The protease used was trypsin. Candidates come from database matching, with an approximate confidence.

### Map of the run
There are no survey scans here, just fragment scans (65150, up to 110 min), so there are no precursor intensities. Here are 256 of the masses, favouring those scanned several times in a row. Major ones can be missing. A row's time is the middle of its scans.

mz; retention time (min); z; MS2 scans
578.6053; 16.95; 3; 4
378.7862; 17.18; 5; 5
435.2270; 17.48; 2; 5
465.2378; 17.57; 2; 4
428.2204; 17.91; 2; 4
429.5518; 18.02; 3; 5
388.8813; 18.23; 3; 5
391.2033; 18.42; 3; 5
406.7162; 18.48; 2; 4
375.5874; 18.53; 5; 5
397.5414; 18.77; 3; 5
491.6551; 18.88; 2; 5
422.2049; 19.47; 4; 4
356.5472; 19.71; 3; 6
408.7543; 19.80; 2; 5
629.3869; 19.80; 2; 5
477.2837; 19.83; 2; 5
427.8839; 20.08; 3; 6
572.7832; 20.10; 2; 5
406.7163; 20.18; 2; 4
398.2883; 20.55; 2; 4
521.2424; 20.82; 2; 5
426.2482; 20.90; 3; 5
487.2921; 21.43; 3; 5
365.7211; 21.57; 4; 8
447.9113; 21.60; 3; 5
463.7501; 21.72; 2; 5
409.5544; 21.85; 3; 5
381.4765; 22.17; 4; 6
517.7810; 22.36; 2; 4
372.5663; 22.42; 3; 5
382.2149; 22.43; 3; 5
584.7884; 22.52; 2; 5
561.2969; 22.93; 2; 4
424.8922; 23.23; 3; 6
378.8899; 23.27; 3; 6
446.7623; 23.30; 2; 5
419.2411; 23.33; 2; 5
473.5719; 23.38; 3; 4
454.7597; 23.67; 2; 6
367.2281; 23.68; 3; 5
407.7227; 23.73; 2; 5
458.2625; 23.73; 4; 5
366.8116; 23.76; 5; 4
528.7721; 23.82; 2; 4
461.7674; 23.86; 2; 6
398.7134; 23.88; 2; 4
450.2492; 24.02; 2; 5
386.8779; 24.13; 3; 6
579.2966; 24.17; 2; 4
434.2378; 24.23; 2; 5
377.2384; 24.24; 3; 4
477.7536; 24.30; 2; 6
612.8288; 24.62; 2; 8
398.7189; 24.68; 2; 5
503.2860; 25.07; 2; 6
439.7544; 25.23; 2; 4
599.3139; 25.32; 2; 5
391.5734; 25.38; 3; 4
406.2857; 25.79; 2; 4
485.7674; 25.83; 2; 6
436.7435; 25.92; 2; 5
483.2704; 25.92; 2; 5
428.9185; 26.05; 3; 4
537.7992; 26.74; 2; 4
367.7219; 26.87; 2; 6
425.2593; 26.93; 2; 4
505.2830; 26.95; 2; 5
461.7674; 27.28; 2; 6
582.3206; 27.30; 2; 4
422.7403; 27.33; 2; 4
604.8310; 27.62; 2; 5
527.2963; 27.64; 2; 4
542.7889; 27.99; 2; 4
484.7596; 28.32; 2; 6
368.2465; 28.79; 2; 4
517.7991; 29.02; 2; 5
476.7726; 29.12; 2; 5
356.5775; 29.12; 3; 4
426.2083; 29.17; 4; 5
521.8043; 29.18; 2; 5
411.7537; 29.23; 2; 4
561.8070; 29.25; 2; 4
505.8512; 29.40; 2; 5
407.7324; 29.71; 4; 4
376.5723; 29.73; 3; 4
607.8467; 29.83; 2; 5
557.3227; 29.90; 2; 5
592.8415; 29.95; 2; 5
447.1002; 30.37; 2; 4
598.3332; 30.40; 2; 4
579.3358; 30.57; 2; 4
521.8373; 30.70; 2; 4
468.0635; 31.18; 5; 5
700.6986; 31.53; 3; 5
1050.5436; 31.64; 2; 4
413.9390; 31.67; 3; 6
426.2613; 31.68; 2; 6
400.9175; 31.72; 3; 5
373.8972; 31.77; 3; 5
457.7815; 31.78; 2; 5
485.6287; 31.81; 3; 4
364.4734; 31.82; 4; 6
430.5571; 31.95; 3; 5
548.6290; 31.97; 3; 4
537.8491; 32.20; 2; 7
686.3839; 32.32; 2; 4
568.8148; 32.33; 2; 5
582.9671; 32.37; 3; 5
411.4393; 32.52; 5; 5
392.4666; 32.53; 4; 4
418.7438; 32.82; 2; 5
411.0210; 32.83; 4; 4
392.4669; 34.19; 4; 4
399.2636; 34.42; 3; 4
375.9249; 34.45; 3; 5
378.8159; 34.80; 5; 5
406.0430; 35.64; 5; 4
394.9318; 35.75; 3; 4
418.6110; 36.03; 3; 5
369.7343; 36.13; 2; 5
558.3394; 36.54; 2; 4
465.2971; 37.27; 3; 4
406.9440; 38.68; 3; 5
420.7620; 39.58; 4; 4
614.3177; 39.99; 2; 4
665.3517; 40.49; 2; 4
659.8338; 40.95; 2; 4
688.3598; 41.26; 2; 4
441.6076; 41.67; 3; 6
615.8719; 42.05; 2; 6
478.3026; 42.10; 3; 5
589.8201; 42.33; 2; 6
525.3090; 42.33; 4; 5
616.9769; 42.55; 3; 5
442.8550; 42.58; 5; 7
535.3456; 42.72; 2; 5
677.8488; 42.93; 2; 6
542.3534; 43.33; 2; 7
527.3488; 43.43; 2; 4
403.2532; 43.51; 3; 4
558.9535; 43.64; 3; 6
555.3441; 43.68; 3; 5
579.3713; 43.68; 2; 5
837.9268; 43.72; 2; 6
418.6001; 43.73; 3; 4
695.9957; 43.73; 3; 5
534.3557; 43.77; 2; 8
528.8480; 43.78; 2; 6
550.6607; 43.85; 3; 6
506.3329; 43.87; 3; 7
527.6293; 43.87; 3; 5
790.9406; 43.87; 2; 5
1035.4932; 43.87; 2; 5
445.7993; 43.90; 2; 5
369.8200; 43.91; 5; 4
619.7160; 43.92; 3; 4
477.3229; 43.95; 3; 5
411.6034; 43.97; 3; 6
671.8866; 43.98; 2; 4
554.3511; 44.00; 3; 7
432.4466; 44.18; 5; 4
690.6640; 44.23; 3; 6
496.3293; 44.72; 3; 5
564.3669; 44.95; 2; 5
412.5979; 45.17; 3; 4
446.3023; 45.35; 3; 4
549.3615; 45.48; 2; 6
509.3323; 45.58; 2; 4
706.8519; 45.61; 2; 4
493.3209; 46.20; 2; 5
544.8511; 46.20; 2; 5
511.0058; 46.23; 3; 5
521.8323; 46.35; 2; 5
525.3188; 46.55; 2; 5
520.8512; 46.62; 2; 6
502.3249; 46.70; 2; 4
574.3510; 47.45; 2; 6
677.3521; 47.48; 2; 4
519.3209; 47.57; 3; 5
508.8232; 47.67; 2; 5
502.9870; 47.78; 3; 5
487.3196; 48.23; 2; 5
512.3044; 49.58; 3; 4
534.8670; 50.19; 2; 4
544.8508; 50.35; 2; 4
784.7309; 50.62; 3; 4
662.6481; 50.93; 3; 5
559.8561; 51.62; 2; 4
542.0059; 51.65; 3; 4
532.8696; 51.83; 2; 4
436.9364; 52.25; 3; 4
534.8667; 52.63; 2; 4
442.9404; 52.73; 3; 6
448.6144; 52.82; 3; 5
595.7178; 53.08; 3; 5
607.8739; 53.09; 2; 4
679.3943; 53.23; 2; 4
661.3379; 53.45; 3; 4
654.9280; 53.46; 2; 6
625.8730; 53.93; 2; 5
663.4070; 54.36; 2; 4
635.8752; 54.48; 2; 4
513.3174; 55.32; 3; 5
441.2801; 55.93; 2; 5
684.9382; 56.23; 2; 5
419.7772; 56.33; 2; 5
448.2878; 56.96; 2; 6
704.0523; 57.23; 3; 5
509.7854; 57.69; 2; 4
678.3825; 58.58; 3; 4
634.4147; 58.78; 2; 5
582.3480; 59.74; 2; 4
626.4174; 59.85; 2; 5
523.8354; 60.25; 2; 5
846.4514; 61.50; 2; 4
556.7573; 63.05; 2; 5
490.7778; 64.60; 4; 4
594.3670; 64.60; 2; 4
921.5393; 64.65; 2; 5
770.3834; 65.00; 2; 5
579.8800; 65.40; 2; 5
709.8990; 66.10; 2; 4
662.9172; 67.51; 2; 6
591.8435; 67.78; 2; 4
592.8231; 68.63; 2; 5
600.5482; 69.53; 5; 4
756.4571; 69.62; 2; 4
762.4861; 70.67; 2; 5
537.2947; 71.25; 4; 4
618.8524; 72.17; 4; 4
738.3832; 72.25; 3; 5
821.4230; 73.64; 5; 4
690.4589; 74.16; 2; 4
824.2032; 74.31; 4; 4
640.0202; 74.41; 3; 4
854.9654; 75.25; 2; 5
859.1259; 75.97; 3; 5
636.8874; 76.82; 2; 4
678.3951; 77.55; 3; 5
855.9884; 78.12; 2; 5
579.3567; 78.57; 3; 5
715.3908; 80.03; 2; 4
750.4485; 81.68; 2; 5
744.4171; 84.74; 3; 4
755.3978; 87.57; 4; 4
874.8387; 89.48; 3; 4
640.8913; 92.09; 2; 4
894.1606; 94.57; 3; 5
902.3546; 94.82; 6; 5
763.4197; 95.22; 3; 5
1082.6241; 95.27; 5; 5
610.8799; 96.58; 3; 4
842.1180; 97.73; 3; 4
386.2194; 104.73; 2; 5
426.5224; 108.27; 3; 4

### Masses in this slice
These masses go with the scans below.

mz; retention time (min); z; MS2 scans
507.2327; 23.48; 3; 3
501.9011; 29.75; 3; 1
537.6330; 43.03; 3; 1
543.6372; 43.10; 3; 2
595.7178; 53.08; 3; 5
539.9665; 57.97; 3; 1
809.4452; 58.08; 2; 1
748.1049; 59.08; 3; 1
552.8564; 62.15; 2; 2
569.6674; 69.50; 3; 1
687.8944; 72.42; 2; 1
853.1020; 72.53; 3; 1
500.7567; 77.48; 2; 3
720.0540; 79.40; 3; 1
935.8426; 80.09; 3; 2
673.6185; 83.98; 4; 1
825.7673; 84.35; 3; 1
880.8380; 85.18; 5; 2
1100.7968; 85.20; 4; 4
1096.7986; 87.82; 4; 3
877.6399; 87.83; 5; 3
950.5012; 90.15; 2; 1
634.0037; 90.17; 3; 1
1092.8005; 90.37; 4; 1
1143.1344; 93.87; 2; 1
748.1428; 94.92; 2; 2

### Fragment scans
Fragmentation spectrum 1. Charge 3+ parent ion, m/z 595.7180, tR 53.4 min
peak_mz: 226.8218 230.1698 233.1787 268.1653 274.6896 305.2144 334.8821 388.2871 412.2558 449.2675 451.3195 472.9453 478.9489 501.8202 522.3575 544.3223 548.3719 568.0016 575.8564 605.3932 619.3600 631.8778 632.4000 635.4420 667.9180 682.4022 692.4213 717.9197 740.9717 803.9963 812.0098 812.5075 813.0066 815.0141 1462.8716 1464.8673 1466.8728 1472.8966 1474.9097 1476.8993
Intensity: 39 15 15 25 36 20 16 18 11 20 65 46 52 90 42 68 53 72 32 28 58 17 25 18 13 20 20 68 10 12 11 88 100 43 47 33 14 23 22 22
What each peak is:
y1 451.32
y2 522.36
y3 635.44
b5++ 575.86
b6++ 632.40
b7++ 667.92
cleaved tag 305.21
ID: (tmtpro)-GK(tmtpro)NELIAK(tmtpro)
Probability: 90%
Not ruled out: none

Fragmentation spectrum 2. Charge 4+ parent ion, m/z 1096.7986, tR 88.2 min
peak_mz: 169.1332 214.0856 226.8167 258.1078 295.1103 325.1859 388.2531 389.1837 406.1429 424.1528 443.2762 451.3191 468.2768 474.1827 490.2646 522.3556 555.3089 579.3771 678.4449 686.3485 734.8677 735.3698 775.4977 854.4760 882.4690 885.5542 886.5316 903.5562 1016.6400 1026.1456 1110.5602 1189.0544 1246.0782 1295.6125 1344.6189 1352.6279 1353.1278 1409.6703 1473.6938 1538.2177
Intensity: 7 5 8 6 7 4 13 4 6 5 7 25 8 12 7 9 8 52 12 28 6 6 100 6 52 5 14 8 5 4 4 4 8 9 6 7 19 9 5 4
What each peak is:
y1 451.32
y2 522.36
y3 579.38
y4 678.44
y5 775.50
y5++ 388.25
y6 903.56
y7 1016.64
b1 468.28
b2 555.31
b3 686.35
b5 882.47
b7 1110.56
b22++ 1352.63
y6-NH3 886.53
a5 854.48
internal-QE 258.11
internal-FM(ox) 295.11
internal-QPV 325.19
internal-M(ox)IQ 389.18
internal-EFM(ox)-H2O 406.14
internal-EFM(ox) 424.15
internal-PMMN 474.18
b22++ M+1 1353.13
ID: (tmtpro)-YSMPVPMMNIINGGEHADNNVDIQEFM(ox)IQPVGAK(tmtpro)
Probability: 85%
Not ruled out: other (15%)

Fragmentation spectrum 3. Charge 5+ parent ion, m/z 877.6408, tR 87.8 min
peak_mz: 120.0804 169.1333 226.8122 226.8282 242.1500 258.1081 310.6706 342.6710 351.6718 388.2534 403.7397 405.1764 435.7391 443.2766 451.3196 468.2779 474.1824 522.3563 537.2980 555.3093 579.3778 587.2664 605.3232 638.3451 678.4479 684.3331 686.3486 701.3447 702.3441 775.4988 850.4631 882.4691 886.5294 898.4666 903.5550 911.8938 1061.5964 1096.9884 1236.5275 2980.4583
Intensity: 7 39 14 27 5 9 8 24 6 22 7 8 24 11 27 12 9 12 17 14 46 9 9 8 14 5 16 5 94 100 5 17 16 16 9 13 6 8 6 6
Same neutral mass as scan 2, at another charge and at about the same time. A modification may sit on another residue here, which would move the fragments between the two sites. The peaks in common include that scan's b2, y1, y2, y3, y4, y5, y5++ and y6.
What each peak is:
y1 451.32
y2 522.36
y3 579.38
y4 678.45
y5 775.50
y5++ 388.25
y6 903.56
b1 468.28
b2 555.31
b3 702.34
b5 898.47
y6-NH3 886.53
b2-H2O 537.30
b3-CH4SO 638.35
b3-H2O 684.33
internal-IQ 242.15
internal-QE 258.11
internal-QEF 405.18
internal-PMMN 474.18
internal-PMMNI 587.27
imm(F) 120.08
ID: (tmtpro)-YSM(ox)PVPMMNIINGGEHADNNVDIQEFMIQPVGAK(tmtpro)
Probability: 80%
Not ruled out: other (20%)

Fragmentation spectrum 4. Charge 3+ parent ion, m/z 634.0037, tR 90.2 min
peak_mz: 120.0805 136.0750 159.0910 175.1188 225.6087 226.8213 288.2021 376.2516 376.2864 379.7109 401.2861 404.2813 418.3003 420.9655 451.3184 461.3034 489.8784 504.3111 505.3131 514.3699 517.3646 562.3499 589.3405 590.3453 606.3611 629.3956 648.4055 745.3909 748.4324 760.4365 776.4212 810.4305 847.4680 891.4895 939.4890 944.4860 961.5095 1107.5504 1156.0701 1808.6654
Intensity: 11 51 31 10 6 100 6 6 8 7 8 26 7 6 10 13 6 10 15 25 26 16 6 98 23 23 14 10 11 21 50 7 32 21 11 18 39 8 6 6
What each peak is:
y1 175.12
y2 288.20
y3 401.29
y4 514.37
y5 629.40
y6 760.44
y7 847.47
y8 961.51
b1 404.28
b2 461.30
b3 590.35
b4 776.42
b5 939.49
y8-NH3 944.49
y9-NH3 1107.55
a1 376.29
a3 562.35
a4 748.43
imm(Y) 136.08
imm(W) 159.09
ID: (tmtpro)-VGEWYNSMDLLLR
Probability: 99%
Not ruled out: none

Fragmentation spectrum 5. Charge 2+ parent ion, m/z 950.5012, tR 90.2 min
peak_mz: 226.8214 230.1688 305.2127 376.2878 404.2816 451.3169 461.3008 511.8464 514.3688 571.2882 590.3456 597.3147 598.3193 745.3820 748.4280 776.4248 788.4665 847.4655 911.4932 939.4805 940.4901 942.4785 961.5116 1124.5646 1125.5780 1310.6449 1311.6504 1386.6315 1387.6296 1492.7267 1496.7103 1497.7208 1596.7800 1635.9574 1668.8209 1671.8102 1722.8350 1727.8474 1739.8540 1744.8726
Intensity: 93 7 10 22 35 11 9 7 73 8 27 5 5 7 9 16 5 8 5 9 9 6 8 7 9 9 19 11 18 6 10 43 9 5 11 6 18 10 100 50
The same neutral mass as scan 4, in a different charge state and at about the same time. Recurring here: scan 4's b1, b2, b3, b4, b5, y4, y7 and y8.
What each peak is:
y4 514.37
y7 847.47
y8 961.51
y9 1124.56
y10 1310.64
y12 1496.71
b1 404.28
b2 461.30
b3 590.35
b4 776.42
b5 939.48
b9 1386.63
a1 376.29
a4 748.43
a5 911.49
cleaved tag 305.21
b5 M+1 940.49
b9 M+1 1387.63
ID: (tmtpro)-VGEWYNSMDLLLR
Probability: 99%
Not ruled out: none

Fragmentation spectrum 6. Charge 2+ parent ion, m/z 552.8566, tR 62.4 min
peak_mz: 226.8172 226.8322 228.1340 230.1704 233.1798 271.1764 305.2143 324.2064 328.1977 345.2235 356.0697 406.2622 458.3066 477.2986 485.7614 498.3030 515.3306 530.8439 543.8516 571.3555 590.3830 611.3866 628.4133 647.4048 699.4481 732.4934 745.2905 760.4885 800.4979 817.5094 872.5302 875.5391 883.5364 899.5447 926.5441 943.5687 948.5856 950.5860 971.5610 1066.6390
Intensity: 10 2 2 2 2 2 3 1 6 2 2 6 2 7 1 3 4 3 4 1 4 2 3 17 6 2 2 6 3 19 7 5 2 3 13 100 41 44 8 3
What each peak is:
y3 345.22
y4 458.31
y5 515.33
y6 628.41
y7 699.45
b1 406.26
b2 477.30
b3 590.38
b4 647.40
b5 760.49
b6 817.51
y2-NH3 271.18
y3-NH3 328.20
y5-NH3 498.30
y6-NH3 611.39
a5 732.49
p-H2O++ 543.85
internal-GLG 228.13
cleaved tag 305.21
ID: (tmtpro)-TALGLGIR
Probability: 99%
Not ruled out: none

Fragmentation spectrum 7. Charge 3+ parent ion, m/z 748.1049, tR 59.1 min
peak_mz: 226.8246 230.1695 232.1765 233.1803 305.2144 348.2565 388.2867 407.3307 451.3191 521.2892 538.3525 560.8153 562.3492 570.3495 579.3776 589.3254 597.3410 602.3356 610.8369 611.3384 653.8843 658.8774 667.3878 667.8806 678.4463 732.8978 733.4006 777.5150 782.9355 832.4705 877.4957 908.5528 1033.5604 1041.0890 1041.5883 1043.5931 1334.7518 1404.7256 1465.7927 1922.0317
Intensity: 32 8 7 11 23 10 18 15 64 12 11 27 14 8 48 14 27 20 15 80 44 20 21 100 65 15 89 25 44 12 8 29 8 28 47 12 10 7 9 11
What each peak is:
y1 451.32
y2 579.38
y3 678.45
y4 777.52
y5 908.55
b5++ 560.82
b6++ 611.34
b7 1334.75
b7++ 667.88
b8 1465.79
b8++ 733.40
b9++ 782.94
b10++ 832.47
y2-NH3 562.35
b6-H2O++ 602.34
b7-H2O++ 658.88
cleaved tag 305.21
ID: (tmtpro)-K(tmtpro)D(-h2o)DGNTIMVVQK(tmtpro)
Probability: 45%
Not ruled out: (tmtpro)-K(tmtpro)DD(-h2o)GNTIMVVQK(tmtpro) (45%); other (10%)
The fragments leave the site open.

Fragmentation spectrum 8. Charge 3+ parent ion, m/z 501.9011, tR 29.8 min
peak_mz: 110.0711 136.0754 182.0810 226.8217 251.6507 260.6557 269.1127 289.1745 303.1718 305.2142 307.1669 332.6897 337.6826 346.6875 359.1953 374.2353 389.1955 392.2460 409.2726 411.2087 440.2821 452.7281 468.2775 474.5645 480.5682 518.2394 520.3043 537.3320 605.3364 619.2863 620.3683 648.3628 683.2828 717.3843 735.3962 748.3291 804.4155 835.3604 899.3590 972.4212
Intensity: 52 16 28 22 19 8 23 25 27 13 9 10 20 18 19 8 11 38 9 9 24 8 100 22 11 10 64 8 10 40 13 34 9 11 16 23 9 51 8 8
What each peak is:
y5 683.28
y7 899.36
b1 468.28
b2 605.34
b2++ 303.17
b3++ 346.69
b4++ 411.21
y3-CH4SO 389.20
y4-CH4SO 518.24
y5-CH4SO 619.29
y6-CH4SO 748.33
y7-CH4SO 835.36
y8-CH4SO 972.42
b3-H2O++ 337.68
b5-H2O++ 452.73
a1 440.28
p-CH4SO+++ 480.57
imm(H) 110.07
imm(Y) 136.08
cleaved tag 305.21
ID: (tmtpro)-YHSETEM(ox)MR
Probability: 55%
Not ruled out: (tmtpro)-YHSETEMM(ox)R (45%)
The fragments leave the site open.

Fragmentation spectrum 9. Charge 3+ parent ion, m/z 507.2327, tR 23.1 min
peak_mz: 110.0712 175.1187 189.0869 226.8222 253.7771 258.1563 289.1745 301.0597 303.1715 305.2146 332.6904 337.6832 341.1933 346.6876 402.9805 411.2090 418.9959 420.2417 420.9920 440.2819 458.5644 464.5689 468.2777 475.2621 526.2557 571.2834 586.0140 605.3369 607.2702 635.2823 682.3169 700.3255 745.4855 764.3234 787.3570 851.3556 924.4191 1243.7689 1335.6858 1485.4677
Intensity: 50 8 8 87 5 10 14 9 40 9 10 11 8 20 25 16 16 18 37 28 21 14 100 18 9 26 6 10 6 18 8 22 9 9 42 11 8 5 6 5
What each peak is:
y1 175.12
b1 468.28
b2 605.34
b2++ 303.17
b3++ 346.69
b4++ 411.21
b6++ 526.26
y2-CH4SO 258.16
y5-CH4SO 635.28
y6-CH4SO 764.32
y7-CH4SO 851.36
b3-H2O++ 337.68
a1 440.28
imm(H) 110.07
cleaved tag 305.21
ID: (tmtpro)-YHSETEM(ox)M(ox)R
Probability: 99%
Not ruled out: none

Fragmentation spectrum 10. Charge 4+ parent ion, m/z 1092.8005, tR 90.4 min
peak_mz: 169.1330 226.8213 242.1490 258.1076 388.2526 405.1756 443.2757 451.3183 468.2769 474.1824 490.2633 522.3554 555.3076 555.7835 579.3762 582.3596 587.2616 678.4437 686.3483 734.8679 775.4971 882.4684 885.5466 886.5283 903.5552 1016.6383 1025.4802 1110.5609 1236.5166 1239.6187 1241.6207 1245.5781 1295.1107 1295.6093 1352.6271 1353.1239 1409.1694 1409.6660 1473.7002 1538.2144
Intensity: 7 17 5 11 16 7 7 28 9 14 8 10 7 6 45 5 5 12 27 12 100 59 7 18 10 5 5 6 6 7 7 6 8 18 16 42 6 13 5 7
Compared with scan 2, this peptide measures about 15.99 Da lighter. Shared peaks include that scan's y1, y2, y3, y4, y5, y5++, y6 and y7.
What each peak is:
y1 451.32
y2 522.36
y3 579.38
y4 678.44
y5 775.50
y5++ 388.25
y6 903.56
y7 1016.64
b1 468.28
b2 555.31
b3 686.35
b5 882.47
b7 1110.56
b20++ 1245.58
b21++ 1295.11
b22++ 1352.63
b23++ 1409.17
y6-NH3 886.53
internal-IQ 242.15
internal-QE 258.11
internal-QEF 405.18
internal-PMMN 474.18
internal-PMMNI 587.26
b21++ M+1 1295.61
b22++ M+1 1353.12
b23++ M+1 1409.67
ID: (tmtpro)-YSMPVPMMNIINGGEHADNNVDIQEFMIQPVGAK(tmtpro)
Probability: 99%
Not ruled out: none

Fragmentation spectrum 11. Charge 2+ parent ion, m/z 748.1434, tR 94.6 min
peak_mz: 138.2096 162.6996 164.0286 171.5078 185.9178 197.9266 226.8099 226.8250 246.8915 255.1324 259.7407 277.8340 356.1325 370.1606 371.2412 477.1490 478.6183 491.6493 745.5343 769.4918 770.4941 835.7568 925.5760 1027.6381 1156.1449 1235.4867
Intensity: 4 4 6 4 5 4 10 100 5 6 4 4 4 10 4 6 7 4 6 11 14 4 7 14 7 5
What each peak is: no assignments
ID: no reliable match

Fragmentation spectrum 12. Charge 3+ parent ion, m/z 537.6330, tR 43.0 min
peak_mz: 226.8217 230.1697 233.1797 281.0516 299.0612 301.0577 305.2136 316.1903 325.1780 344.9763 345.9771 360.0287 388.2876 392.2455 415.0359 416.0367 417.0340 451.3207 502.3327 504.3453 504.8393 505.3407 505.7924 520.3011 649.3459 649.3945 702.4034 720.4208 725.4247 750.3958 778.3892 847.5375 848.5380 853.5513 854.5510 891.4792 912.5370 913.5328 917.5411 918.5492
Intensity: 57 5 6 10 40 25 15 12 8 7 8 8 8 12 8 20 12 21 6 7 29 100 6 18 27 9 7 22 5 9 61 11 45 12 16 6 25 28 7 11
What each peak is:
y1 451.32
y4 720.42
b1 392.25
b2 520.30
b3 649.35
b4 778.39
b5 891.48
y2-H2O 502.33
y3-H2O++ 316.19
y4-H2O 702.40
a4 750.40
cleaved tag 305.21
ID: (tmtpro)-SQEEIAES(-h2o)K(tmtpro)
Probability: 80%
Not ruled out: (tmtpro)-SQEEIAE(-h2o)SK(tmtpro) (10%)
The fragments leave the site open.

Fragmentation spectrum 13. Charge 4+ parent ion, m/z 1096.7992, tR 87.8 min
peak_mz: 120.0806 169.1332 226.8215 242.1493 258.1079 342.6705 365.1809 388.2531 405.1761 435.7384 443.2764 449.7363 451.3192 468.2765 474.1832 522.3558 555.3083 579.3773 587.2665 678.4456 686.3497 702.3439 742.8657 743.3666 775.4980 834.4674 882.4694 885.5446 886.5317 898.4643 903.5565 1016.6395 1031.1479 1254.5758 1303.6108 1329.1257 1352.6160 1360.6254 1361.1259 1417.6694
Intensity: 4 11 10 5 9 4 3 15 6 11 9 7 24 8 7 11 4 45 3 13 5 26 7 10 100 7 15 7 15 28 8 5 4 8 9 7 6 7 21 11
The same precursor as scan 2 and at about the same time. A modification may sit on another residue here, which would move the fragments between the two sites. Shared peaks include scan 2's y1, y2, y3, y4, y5, y5++, y6 and y7.
What each peak is:
y1 451.32
y2 522.36
y3 579.38
y4 678.45
y5 775.50
y5++ 388.25
y6 903.56
y7 1016.64
b1 468.28
b2 555.31
b3 702.34
b5 898.46
b22++ 1360.63
y6-NH3 886.53
b5-CH4SO 834.47
internal-IQ 242.15
internal-QE 258.11
internal-QEF 405.18
internal-PMMN 474.18
internal-PMMNI 587.27
imm(F) 120.08
b22++ M+1 1361.13
ID: (tmtpro)-YSM(ox)PVPMMNIINGGEHADNNVDIQEFMIQPVGAK(tmtpro)
Probability: 80%
Not ruled out: (tmtpro)-YSMPVPMM(ox)NIINGGEHADNNVDIQEFMIQPVGAK(tmtpro) (5%); (tmtpro)-YSMPVPM(ox)MNIINGGEHADNNVDIQEFMIQPVGAK(tmtpro) (5%)
The fragments leave the site open.

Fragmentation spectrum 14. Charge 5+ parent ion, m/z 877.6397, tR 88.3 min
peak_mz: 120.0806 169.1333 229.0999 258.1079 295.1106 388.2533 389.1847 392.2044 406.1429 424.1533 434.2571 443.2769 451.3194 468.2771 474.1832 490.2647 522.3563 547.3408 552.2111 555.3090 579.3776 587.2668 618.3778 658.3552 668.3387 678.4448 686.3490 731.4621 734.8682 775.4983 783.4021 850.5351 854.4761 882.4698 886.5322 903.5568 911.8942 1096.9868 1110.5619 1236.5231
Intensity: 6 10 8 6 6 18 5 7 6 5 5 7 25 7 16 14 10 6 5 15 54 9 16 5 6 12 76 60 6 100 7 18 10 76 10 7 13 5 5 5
The same neutral mass as scan 2, in a different charge state and at about the same time. Recurring here: scan 2's b7, y1, y2, y3, y4, y5, y5++ and y6.
What each peak is:
y1 451.32
y2 522.36
y3 579.38
y4 678.44
y5 775.50
y5++ 388.25
y6 903.56
b1 468.28
b2 555.31
b3 686.35
b4 783.40
b5 882.47
b7 1110.56
y6-NH3 886.53
b3-H2O 668.34
a3 658.36
a5 854.48
internal-MP 229.10
internal-QE 258.11
internal-FM(ox) 295.11
internal-M(ox)IQ 389.18
internal-EFM(ox)-H2O 406.14
internal-EFM(ox) 424.15
internal-PMMN 474.18
internal-QEFM(ox) 552.21
internal-PMMNI 587.27
imm(F) 120.08
ID: (tmtpro)-YSMPVPMMNIINGGEHADNNVDIQEFM(ox)IQPVGAK(tmtpro)
Probability: 80%
Not ruled out: (tmtpro)-YSMPVPMM(ox)NIINGGEHADNNVDIQEFMIQPVGAK(tmtpro) (5%)
The fragments leave the site open.

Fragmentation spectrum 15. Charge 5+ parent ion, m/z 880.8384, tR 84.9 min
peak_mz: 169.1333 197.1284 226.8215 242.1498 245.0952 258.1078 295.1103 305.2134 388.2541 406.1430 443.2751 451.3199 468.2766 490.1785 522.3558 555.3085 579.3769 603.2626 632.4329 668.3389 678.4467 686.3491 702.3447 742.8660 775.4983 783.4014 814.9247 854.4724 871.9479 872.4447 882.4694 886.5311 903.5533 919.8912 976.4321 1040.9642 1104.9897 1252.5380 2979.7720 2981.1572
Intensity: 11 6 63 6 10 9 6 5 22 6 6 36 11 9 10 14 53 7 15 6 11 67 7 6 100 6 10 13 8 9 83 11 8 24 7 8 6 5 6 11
What each peak is:
y1 451.32
y2 522.36
y3 579.38
y4 678.45
y5 775.50
y5++ 388.25
y6 903.55
b1 468.28
b2 555.31
b3 686.35
b4 783.40
b5 882.47
y6-NH3 886.53
b3-H2O 668.34
a5 854.47
internal-PV-CO 169.13
internal-PV 197.13
internal-IQ 242.15
internal-QE 258.11
internal-FM(ox) 295.11
internal-PMM(ox)N 490.18
internal-PMM(ox)NI 603.26
cleaved tag 305.21
ID: (tmtpro)-YSMPVPMM(ox)NIINGGEHADNNVDIQEFM(ox)IQPVGAK(tmtpro)
Probability: 45%
Not ruled out: (tmtpro)-YSMPVPM(ox)MNIINGGEHADNNVDIQEFM(ox)IQPVGAK(tmtpro) (40%); other (15%)
The fragments leave the site open.

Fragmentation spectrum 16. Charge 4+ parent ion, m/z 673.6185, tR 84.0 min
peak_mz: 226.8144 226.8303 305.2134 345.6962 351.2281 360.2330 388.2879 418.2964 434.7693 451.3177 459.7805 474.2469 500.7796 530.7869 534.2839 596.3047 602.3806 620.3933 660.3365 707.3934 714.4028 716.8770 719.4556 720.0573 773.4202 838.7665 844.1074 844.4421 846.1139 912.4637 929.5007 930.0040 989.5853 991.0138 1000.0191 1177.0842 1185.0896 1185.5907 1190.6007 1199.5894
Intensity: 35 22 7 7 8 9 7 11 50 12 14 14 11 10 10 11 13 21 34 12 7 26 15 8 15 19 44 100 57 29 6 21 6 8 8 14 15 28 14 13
What each peak is:
y4++ 434.77
y14+++ 720.06
b2 534.28
b3++ 345.70
b5++ 474.25
b6++ 530.79
b7++ 596.30
b8++ 660.34
b9++ 716.88
b10++ 773.42
b12++ 912.46
cleaved tag 305.21
ID: (tmtpro)-NDRQELMQLLYDFNK(tmtpro)R
Probability: 99%
Not ruled out: none

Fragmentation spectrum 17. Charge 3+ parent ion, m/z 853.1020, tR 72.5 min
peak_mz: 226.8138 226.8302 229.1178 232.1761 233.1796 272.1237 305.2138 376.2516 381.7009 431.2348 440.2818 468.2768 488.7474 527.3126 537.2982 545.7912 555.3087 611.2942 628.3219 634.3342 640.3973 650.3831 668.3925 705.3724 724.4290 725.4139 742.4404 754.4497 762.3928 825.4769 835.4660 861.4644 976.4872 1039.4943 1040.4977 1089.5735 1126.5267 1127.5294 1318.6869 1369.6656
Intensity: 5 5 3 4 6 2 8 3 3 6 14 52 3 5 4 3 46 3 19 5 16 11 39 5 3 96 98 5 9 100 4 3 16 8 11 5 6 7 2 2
What each peak is:
y5 628.32
y9 1039.49
y10 1126.53
b1 376.25
b3 634.33
b4 705.37
b5 762.39
b6 861.46
b7 976.49
b8 1089.57
y5-NH3 611.29
cleaved tag 305.21
y9 M+1 1040.50
y10 M+1 1127.53
ID: (tmtpro)-AEEAGVDLVEISPNAEPPVC(cam)R picked at isotope +1
Probability: 90%
Not ruled out: none

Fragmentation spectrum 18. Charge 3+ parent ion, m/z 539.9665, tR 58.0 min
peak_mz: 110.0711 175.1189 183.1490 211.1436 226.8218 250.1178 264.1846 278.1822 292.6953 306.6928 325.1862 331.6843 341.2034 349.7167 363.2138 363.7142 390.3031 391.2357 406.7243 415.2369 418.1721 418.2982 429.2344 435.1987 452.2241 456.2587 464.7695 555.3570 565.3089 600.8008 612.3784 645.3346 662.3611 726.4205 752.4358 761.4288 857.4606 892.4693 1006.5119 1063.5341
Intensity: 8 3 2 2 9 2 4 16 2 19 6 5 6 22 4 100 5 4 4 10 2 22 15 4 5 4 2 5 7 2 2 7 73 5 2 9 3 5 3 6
What each peak is:
y1 175.12
y3 452.22
y4 565.31
y5 662.36
y5++ 331.68
y6 761.43
y7 892.47
y8 1006.51
y9 1063.53
y10++ 600.80
b1 418.30
b2 555.36
b2++ 278.18
b3 612.38
b3++ 306.69
b4 726.42
b4++ 363.71
b5 857.46
b5++ 429.23
y3-NH3 435.20
y5-NH3 645.33
a1 390.30
internal-PL-CO 183.15
internal-PL 211.14
internal-PLN 325.19
imm(H) 110.07
ID: (tmtpro)-LHGNMVPLNYR
Probability: 99%
Not ruled out: none

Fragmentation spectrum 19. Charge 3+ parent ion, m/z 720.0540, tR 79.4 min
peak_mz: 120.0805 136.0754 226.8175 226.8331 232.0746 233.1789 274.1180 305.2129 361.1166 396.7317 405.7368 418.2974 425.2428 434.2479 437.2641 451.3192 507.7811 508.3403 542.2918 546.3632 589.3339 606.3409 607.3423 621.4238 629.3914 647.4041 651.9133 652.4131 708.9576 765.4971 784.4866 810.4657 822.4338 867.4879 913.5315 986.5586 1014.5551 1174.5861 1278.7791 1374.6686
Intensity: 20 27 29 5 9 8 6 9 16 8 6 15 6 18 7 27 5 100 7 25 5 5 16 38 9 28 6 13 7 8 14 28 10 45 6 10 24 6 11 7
What each peak is:
y1 451.32
y2 508.34
y3 621.42
y4 784.49
y5 913.53
b1 418.30
b3 647.40
b4 810.47
b5 867.49
b6 1014.56
b7 1174.59
b9 1374.67
b3-H2O 629.39
a6 986.56
internal-C(cam)A 232.07
internal-C(cam)AE 361.12
imm(F) 120.08
imm(Y) 136.08
cleaved tag 305.21
ID: (tmtpro)-IQTYGFC(cam)AEYLGK(tmtpro)
Probability: 99%
Not ruled out: none

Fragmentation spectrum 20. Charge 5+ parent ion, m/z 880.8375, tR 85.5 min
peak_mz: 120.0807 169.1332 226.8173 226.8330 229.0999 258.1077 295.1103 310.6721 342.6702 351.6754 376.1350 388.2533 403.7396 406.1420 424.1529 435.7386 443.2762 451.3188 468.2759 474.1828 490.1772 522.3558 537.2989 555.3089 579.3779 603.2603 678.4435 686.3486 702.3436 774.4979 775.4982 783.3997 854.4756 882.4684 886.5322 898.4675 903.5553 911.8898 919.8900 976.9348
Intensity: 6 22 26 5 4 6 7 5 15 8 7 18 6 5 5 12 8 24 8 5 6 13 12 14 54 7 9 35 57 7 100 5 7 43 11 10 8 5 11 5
What each peak is:
y1 451.32
y2 522.36
y3 579.38
y4 678.44
y5 775.50
y5++ 388.25
y6 903.56
b1 468.28
b2 555.31
b3 686.35
b4 783.40
b5 882.47
y6-NH3 886.53
b2-H2O 537.30
a5 854.48
internal-MP 229.10
internal-QE 258.11
internal-FM(ox) 295.11
internal-PMM(ox) 376.14
internal-EFM(ox)-H2O 406.14
internal-EFM(ox) 424.15
internal-PMM(ox)N 490.18
internal-PMM(ox)NI 603.26
imm(F) 120.08
ID: (tmtpro)-YSMPVPMM(ox)NIINGGEHADNNVDIQEFM(ox)IQPVGAK(tmtpro)
Probability: 35%
Not ruled out: (tmtpro)-YSMPVPM(ox)MNIINGGEHADNNVDIQEFM(ox)IQPVGAK(tmtpro) (30%); (tmtpro)-YSMPVPM(ox)M(ox)NIINGGEHADNNVDIQEFMIQPVGAK(tmtpro) (25%)
The fragments leave the site open.

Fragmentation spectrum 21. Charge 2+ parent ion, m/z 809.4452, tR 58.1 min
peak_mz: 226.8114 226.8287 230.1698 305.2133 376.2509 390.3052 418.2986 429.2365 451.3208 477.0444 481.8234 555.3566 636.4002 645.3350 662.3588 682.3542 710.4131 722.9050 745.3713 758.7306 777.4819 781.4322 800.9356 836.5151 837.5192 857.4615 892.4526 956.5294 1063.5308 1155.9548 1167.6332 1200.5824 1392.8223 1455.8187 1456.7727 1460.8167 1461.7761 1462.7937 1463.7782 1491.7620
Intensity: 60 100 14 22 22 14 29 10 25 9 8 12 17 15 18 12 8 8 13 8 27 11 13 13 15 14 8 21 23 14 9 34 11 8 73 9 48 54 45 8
The same neutral mass as scan 18, at another charge and at about the same time. The peaks in common include scan 18's b1, b2, b5, b5++, y5 and y9.
What each peak is:
y5 662.36
y9 1063.53
y10 1200.58
b1 418.30
b2 555.36
b5 857.46
b5++ 429.24
b6 956.53
y5-NH3 645.34
a1 390.31
p-NH3++ 800.94
cleaved tag 305.21
ID: (tmtpro)-LHGNMVPLNYR
Probability: 90%
Not ruled out: none

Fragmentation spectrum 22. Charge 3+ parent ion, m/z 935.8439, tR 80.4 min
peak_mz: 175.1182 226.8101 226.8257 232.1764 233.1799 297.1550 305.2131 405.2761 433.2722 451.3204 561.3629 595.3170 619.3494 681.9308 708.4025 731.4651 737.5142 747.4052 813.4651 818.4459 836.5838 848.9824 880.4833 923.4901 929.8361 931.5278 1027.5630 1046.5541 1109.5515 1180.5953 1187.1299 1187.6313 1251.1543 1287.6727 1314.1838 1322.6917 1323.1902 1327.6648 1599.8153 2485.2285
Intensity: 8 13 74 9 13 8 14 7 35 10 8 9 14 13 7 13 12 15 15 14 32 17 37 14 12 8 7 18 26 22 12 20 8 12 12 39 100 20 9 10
What each peak is:
y1 175.12
y5 595.32
y6 708.40
y8 923.49
y10 1109.55
y11 1180.60
y12 1327.66
y13++ 880.48
y18++ 1187.13
b1 433.27
b2 619.35
b3 747.41
b4 818.45
b5 931.53
b6 1046.55
b8++ 813.47
b9++ 848.98
b15++ 1187.63
b17-NH3++ 1251.15
a1 405.28
p-H2O+++ 929.84
cleaved tag 305.21
ID: (tmtpro)-QWQAIDK(tmtpro)FAGENTIYGSIR
Probability: 99%
Not ruled out: none

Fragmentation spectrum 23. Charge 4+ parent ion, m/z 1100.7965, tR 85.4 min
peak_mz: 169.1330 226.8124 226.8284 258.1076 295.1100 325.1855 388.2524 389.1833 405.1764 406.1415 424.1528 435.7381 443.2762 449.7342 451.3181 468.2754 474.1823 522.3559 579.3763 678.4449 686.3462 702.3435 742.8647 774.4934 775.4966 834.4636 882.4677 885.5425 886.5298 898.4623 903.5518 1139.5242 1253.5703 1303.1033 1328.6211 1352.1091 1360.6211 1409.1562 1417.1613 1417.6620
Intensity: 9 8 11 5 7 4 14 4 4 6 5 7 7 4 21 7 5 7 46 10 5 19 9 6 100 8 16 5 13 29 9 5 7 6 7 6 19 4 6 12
Against scan 2, the neutral mass is about 15.99 Da heavier. Recurring here: scan 2's b1, y1, y2, y3, y4, y5, y5++ and y6. Moved by the same mass, divided by the ion's charge: scan 2's b3 to 702.34, b5 to 898.46, b22++ to 1360.62.
What each peak is:
y1 451.32
y2 522.36
y3 579.38
y4 678.44
y5 775.50
y5++ 388.25
y6 903.55
b1 468.28
b3 702.34
b5 898.46
b18++ 1139.52
b20++ 1253.57
b21++ 1303.10
b22++ 1360.62
b23++ 1417.16
y6-NH3 886.53
b5-CH4SO 834.46
b22-NH3++ 1352.11
internal-QE 258.11
internal-FM(ox) 295.11
internal-QPV 325.19
internal-M(ox)IQ 389.18
internal-QEF 405.18
internal-EFM(ox)-H2O 406.14
internal-EFM(ox) 424.15
internal-PMMN 474.18
b23++ M+1 1417.66
ID: (tmtpro)-YSM(ox)PVPMMNIINGGEHADNNVDIQEFM(ox)IQPVGAK(tmtpro)
Probability: 75%
Not ruled out: (tmtpro)-YSMPVPMM(ox)NIINGGEHADNNVDIQEFM(ox)IQPVGAK(tmtpro) (5%); (tmtpro)-YSMPVPM(ox)MNIINGGEHADNNVDIQEFM(ox)IQPVGAK(tmtpro) (5%)
The fragments leave the site open.

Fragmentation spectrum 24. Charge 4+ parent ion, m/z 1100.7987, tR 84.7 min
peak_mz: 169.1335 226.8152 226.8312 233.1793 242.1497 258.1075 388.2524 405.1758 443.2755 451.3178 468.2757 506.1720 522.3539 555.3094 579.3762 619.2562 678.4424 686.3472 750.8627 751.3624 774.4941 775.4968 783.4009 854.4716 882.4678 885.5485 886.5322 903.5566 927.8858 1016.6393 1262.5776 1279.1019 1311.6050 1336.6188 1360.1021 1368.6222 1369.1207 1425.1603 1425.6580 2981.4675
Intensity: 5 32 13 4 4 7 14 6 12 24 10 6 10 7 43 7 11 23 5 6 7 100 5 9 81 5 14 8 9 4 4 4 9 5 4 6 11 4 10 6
Compared with scan 2, the neutral mass is about 16.00 Da heavier. Shared peaks include that scan's y1, y2, y3, y4, y5, y5++, y6 and y7.
What each peak is:
y1 451.32
y2 522.35
y3 579.38
y4 678.44
y5 775.50
y5++ 388.25
y6 903.56
y7 1016.64
b1 468.28
b2 555.31
b3 686.35
b4 783.40
b5 882.47
b22++ 1368.62
b23++ 1425.16
y6-NH3 886.53
b22-NH3++ 1360.10
a5 854.47
internal-IQ 242.15
internal-QE 258.11
internal-QEF 405.18
internal-PM(ox)M(ox)N 506.17
internal-PM(ox)M(ox)NI 619.26
b22++ M+1 1369.12
b23++ M+1 1425.66
ID: (tmtpro)-YSMPVPM(ox)M(ox)NIINGGEHADNNVDIQEFMIQPVGAK(tmtpro)
Probability: 90%
Not ruled out: none

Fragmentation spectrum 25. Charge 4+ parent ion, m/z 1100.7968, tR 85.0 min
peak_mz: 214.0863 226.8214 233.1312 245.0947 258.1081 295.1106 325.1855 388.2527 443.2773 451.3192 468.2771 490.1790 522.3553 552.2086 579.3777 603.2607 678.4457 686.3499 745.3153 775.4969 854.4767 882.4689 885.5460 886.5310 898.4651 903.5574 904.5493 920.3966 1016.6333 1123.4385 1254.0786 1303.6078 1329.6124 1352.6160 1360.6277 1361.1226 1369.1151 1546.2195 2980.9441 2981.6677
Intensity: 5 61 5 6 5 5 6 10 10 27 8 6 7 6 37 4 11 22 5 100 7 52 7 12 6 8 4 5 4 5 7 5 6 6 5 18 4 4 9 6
What each peak is:
y1 451.32
y2 522.36
y3 579.38
y4 678.45
y5 775.50
y5++ 388.25
y6 903.56
y7 1016.63
b1 468.28
b3 686.35
b5 882.47
b22++ 1360.63
y6-NH3 886.53
a5 854.48
internal-QE 258.11
internal-FM(ox) 295.11
internal-QPV 325.19
internal-PMM(ox)N 490.18
internal-QEFM(ox) 552.21
internal-PMM(ox)NI 603.26
ID: (tmtpro)-YSMPVPMM(ox)NIINGGEHADNNVDIQEFM(ox)IQPVGAK(tmtpro)
Probability: 40%
Not ruled out: (tmtpro)-YSMPVPM(ox)MNIINGGEHADNNVDIQEFM(ox)IQPVGAK(tmtpro) (35%); (tmtpro)-YSMPVPM(ox)M(ox)NIINGGEHADNNVDIQEFMIQPVGAK(tmtpro) (10%)
The fragments leave the site open.

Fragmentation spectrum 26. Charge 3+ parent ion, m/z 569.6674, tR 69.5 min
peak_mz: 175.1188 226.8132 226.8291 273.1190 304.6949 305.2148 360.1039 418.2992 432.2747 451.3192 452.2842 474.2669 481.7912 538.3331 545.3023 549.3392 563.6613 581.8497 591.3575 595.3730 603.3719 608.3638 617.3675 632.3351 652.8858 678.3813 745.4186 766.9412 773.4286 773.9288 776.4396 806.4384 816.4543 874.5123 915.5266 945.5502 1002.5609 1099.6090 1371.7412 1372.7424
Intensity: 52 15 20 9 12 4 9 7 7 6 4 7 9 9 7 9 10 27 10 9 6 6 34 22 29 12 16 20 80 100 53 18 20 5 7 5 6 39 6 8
What each peak is:
y1 175.12
y4 474.27
y5 545.30
y6 632.34
y7 745.42
y8 816.45
y9 915.53
y10 1002.56
y11 1099.61
b1 452.28
b2++ 304.69
b6++ 481.79
b7++ 538.33
b8++ 581.85
b9++ 617.37
b10++ 652.89
b12++ 766.94
y2-NH3 273.12
b2-NH3 591.36
b5-NH3 874.51
b6-NH3 945.55
b9-H2O++ 608.36
p-H2O+++ 563.66
cleaved tag 305.21
ID: (tmtpro)-FRPSVAISAALDR
Probability: 99%
Not ruled out: none

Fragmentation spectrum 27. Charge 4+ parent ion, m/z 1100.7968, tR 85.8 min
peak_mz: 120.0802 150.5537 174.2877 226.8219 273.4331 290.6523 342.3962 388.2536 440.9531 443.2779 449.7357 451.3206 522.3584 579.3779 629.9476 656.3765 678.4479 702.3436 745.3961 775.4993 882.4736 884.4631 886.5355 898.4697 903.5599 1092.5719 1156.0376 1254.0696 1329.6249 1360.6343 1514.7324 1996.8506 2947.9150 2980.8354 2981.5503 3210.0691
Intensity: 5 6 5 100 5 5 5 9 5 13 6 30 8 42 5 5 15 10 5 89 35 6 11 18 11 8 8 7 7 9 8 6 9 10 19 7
The same precursor as scan 24. A modification may sit on another residue here, which would move the fragments between the two sites. Shared peaks include scan 24's y1, y2, y3, y4, y5, y5++ and y6.
What each peak is:
y1 451.32
y2 522.36
y3 579.38
y4 678.45
y5 775.50
y5++ 388.25
y6 903.56
b3 702.34
b5 898.47
b22++ 1360.63
y6-NH3 886.54
imm(F) 120.08
ID: (tmtpro)-YSM(ox)PVPMMNIINGGEHADNNVDIQEFM(ox)IQPVGAK(tmtpro)
Probability: 55%
Not ruled out: (tmtpro)-YSM(ox)PVPMM(ox)NIINGGEHADNNVDIQEFMIQPVGAK(tmtpro) (20%); (tmtpro)-YSM(ox)PVPM(ox)MNIINGGEHADNNVDIQEFMIQPVGAK(tmtpro) (15%); other (10%)
The fragments leave the site open.

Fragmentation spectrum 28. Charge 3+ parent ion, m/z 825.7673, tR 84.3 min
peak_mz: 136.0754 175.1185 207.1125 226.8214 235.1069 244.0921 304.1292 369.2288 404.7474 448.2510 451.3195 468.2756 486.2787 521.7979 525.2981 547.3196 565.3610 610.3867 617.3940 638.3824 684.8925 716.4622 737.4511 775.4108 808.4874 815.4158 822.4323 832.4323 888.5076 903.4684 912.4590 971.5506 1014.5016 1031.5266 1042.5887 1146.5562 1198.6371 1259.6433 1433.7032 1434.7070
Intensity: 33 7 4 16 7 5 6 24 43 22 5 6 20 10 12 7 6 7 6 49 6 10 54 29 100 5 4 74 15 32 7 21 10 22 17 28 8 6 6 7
What each peak is:
y1 175.12
y4 448.25
y5 547.32
y7 775.41
y8 832.43
y9 903.47
y10 1031.53
y11 1146.56
y12 1259.64
y14 1433.70
b1 468.28
b2 525.30
b3 638.38
b4 737.45
b5 808.49
b6 971.55
b7 1042.59
y10-NH3 1014.50
b9-H2O 1198.64
a3 610.39
internal-AY-CO 207.11
internal-AY 235.11
internal-DQ 244.09
imm(Y) 136.08
y14 M+1 1434.71
ID: (tmtpro)-YGIVAYASSLDQAGPMVSSVR
Probability: 99%
Not ruled out: none

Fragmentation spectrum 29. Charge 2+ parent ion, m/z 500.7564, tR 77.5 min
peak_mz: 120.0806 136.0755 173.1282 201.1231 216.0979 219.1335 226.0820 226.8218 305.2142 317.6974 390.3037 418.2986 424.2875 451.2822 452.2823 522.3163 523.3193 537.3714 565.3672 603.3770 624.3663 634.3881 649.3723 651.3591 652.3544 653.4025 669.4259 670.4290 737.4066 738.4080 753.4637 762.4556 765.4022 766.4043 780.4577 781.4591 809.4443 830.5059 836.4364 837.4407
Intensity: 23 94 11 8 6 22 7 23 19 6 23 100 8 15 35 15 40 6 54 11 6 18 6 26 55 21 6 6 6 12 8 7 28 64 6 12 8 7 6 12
What each peak is: no assignments
ID: unknown

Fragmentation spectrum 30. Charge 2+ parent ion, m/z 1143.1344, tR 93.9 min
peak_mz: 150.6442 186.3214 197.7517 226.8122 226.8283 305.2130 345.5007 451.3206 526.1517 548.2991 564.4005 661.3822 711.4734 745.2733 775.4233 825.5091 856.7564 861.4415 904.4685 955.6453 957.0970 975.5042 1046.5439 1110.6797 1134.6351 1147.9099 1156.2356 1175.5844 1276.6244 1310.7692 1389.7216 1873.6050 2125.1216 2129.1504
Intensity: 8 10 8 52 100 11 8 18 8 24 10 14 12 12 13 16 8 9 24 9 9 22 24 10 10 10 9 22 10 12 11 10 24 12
What each peak is:
y1 451.32
y2 564.40
y3 711.47
y4 825.51
y7 1110.68
y9 1310.77
b2 548.30
b3 661.38
b4 775.42
b5 904.47
b6 975.50
b7 1046.54
b8 1175.58
b9 1276.62
b10 1389.72
p-NH3++ 1134.64
cleaved tag 305.21
ID: (tmtpro)-NELNEAAETLANFLK(tmtpro)
Probability: 99%
Not ruled out: none

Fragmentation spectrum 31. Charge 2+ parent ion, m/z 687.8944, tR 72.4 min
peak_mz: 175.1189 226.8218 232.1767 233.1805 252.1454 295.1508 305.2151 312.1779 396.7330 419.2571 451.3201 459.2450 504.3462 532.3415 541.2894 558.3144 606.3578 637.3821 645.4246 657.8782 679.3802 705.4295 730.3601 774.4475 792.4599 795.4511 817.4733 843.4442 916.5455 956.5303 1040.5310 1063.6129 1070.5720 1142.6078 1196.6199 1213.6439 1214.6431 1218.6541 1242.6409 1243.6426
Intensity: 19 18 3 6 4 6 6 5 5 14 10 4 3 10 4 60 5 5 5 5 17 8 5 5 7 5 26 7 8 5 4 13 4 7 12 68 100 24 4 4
What each peak is:
y1 175.12
y2 312.18
y3 459.25
y4 558.31
y6 730.36
y7 843.44
y8 956.53
b1 419.26
b2 532.34
b3 645.42
b5 817.47
b6 916.55
b7 1063.61
y2-NH3 295.15
y4-NH3 541.29
a2 504.35
p-NH3++ 679.38
cleaved tag 305.22
ID: (tmtpro)-NILGDVFHR
Probability: 99%
Not ruled out: none

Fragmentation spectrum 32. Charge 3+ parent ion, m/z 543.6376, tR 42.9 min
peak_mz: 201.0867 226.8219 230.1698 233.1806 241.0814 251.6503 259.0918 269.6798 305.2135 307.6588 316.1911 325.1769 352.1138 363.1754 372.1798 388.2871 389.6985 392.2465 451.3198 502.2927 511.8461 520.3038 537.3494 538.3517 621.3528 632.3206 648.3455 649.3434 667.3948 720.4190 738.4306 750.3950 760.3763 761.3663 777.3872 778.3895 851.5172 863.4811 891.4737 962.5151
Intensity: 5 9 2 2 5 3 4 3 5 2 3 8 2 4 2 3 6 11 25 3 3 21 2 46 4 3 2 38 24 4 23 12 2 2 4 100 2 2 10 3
What each peak is:
y1 451.32
y2 538.35
y2++ 269.68
y3 667.39
y4 738.43
y5 851.52
b1 392.25
b2 520.30
b3 649.34
b4 778.39
b5 891.47
b6 962.52
y4-H2O 720.42
b2-H2O 502.29
b3-NH3 632.32
b4-H2O 760.38
b4-NH3 761.37
a3 621.35
a4 750.40
a5 863.48
internal-AE 201.09
internal-EE-H2O 241.08
internal-EE 259.09
cleaved tag 305.21
ID: (tmtpro)-SQEEIAESK(tmtpro)
Probability: 99%
Not ruled out: none

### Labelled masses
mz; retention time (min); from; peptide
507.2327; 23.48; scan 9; (tmtpro)-YHSETEM(ox)M(ox)R
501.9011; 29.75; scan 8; (tmtpro)-YHSETEM(ox)MR (site uncertain)
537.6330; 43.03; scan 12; (tmtpro)-SQEEIAES(-h2o)K(tmtpro) (site uncertain)
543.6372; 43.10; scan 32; (tmtpro)-SQEEIAESK(tmtpro)
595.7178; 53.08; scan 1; (tmtpro)-GK(tmtpro)NELIAK(tmtpro)
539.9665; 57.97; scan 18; (tmtpro)-LHGNMVPLNYR
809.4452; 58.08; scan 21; (tmtpro)-LHGNMVPLNYR
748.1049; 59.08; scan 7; (tmtpro)-K(tmtpro)D(-h2o)DGNTIMVVQK(tmtpro) (site uncertain)
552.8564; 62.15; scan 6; (tmtpro)-TALGLGIR
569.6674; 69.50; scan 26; (tmtpro)-FRPSVAISAALDR
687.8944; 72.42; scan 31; (tmtpro)-NILGDVFHR
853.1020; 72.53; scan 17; (tmtpro)-AEEAGVDLVEISPNAEPPVC(cam)R picked at isotope +1
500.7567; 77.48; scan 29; unlabelled
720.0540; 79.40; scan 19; (tmtpro)-IQTYGFC(cam)AEYLGK(tmtpro)
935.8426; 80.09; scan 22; (tmtpro)-QWQAIDK(tmtpro)FAGENTIYGSIR
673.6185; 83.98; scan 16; (tmtpro)-NDRQELMQLLYDFNK(tmtpro)R
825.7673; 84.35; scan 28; (tmtpro)-YGIVAYASSLDQAGPMVSSVR
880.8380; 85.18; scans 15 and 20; (tmtpro)-YSMPVPMM(ox)NIINGGEHADNNVDIQEFM(ox)IQPVGAK(tmtpro) (site uncertain)
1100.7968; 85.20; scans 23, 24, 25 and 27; (tmtpro)-YSMPVPM(ox)M(ox)NIINGGEHADNNVDIQEFMIQPVGAK(tmtpro)
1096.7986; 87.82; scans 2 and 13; (tmtpro)-YSMPVPMMNIINGGEHADNNVDIQEFM(ox)IQPVGAK(tmtpro)
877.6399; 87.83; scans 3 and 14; (tmtpro)-YSM(ox)PVPMMNIINGGEHADNNVDIQEFMIQPVGAK(tmtpro) (uncertain)
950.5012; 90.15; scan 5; (tmtpro)-VGEWYNSMDLLLR
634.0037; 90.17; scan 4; (tmtpro)-VGEWYNSMDLLLR
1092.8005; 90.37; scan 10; (tmtpro)-YSMPVPMMNIINGGEHADNNVDIQEFMIQPVGAK(tmtpro)
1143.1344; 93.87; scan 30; (tmtpro)-NELNEAAETLANFLK(tmtpro)
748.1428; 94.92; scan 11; unlabelled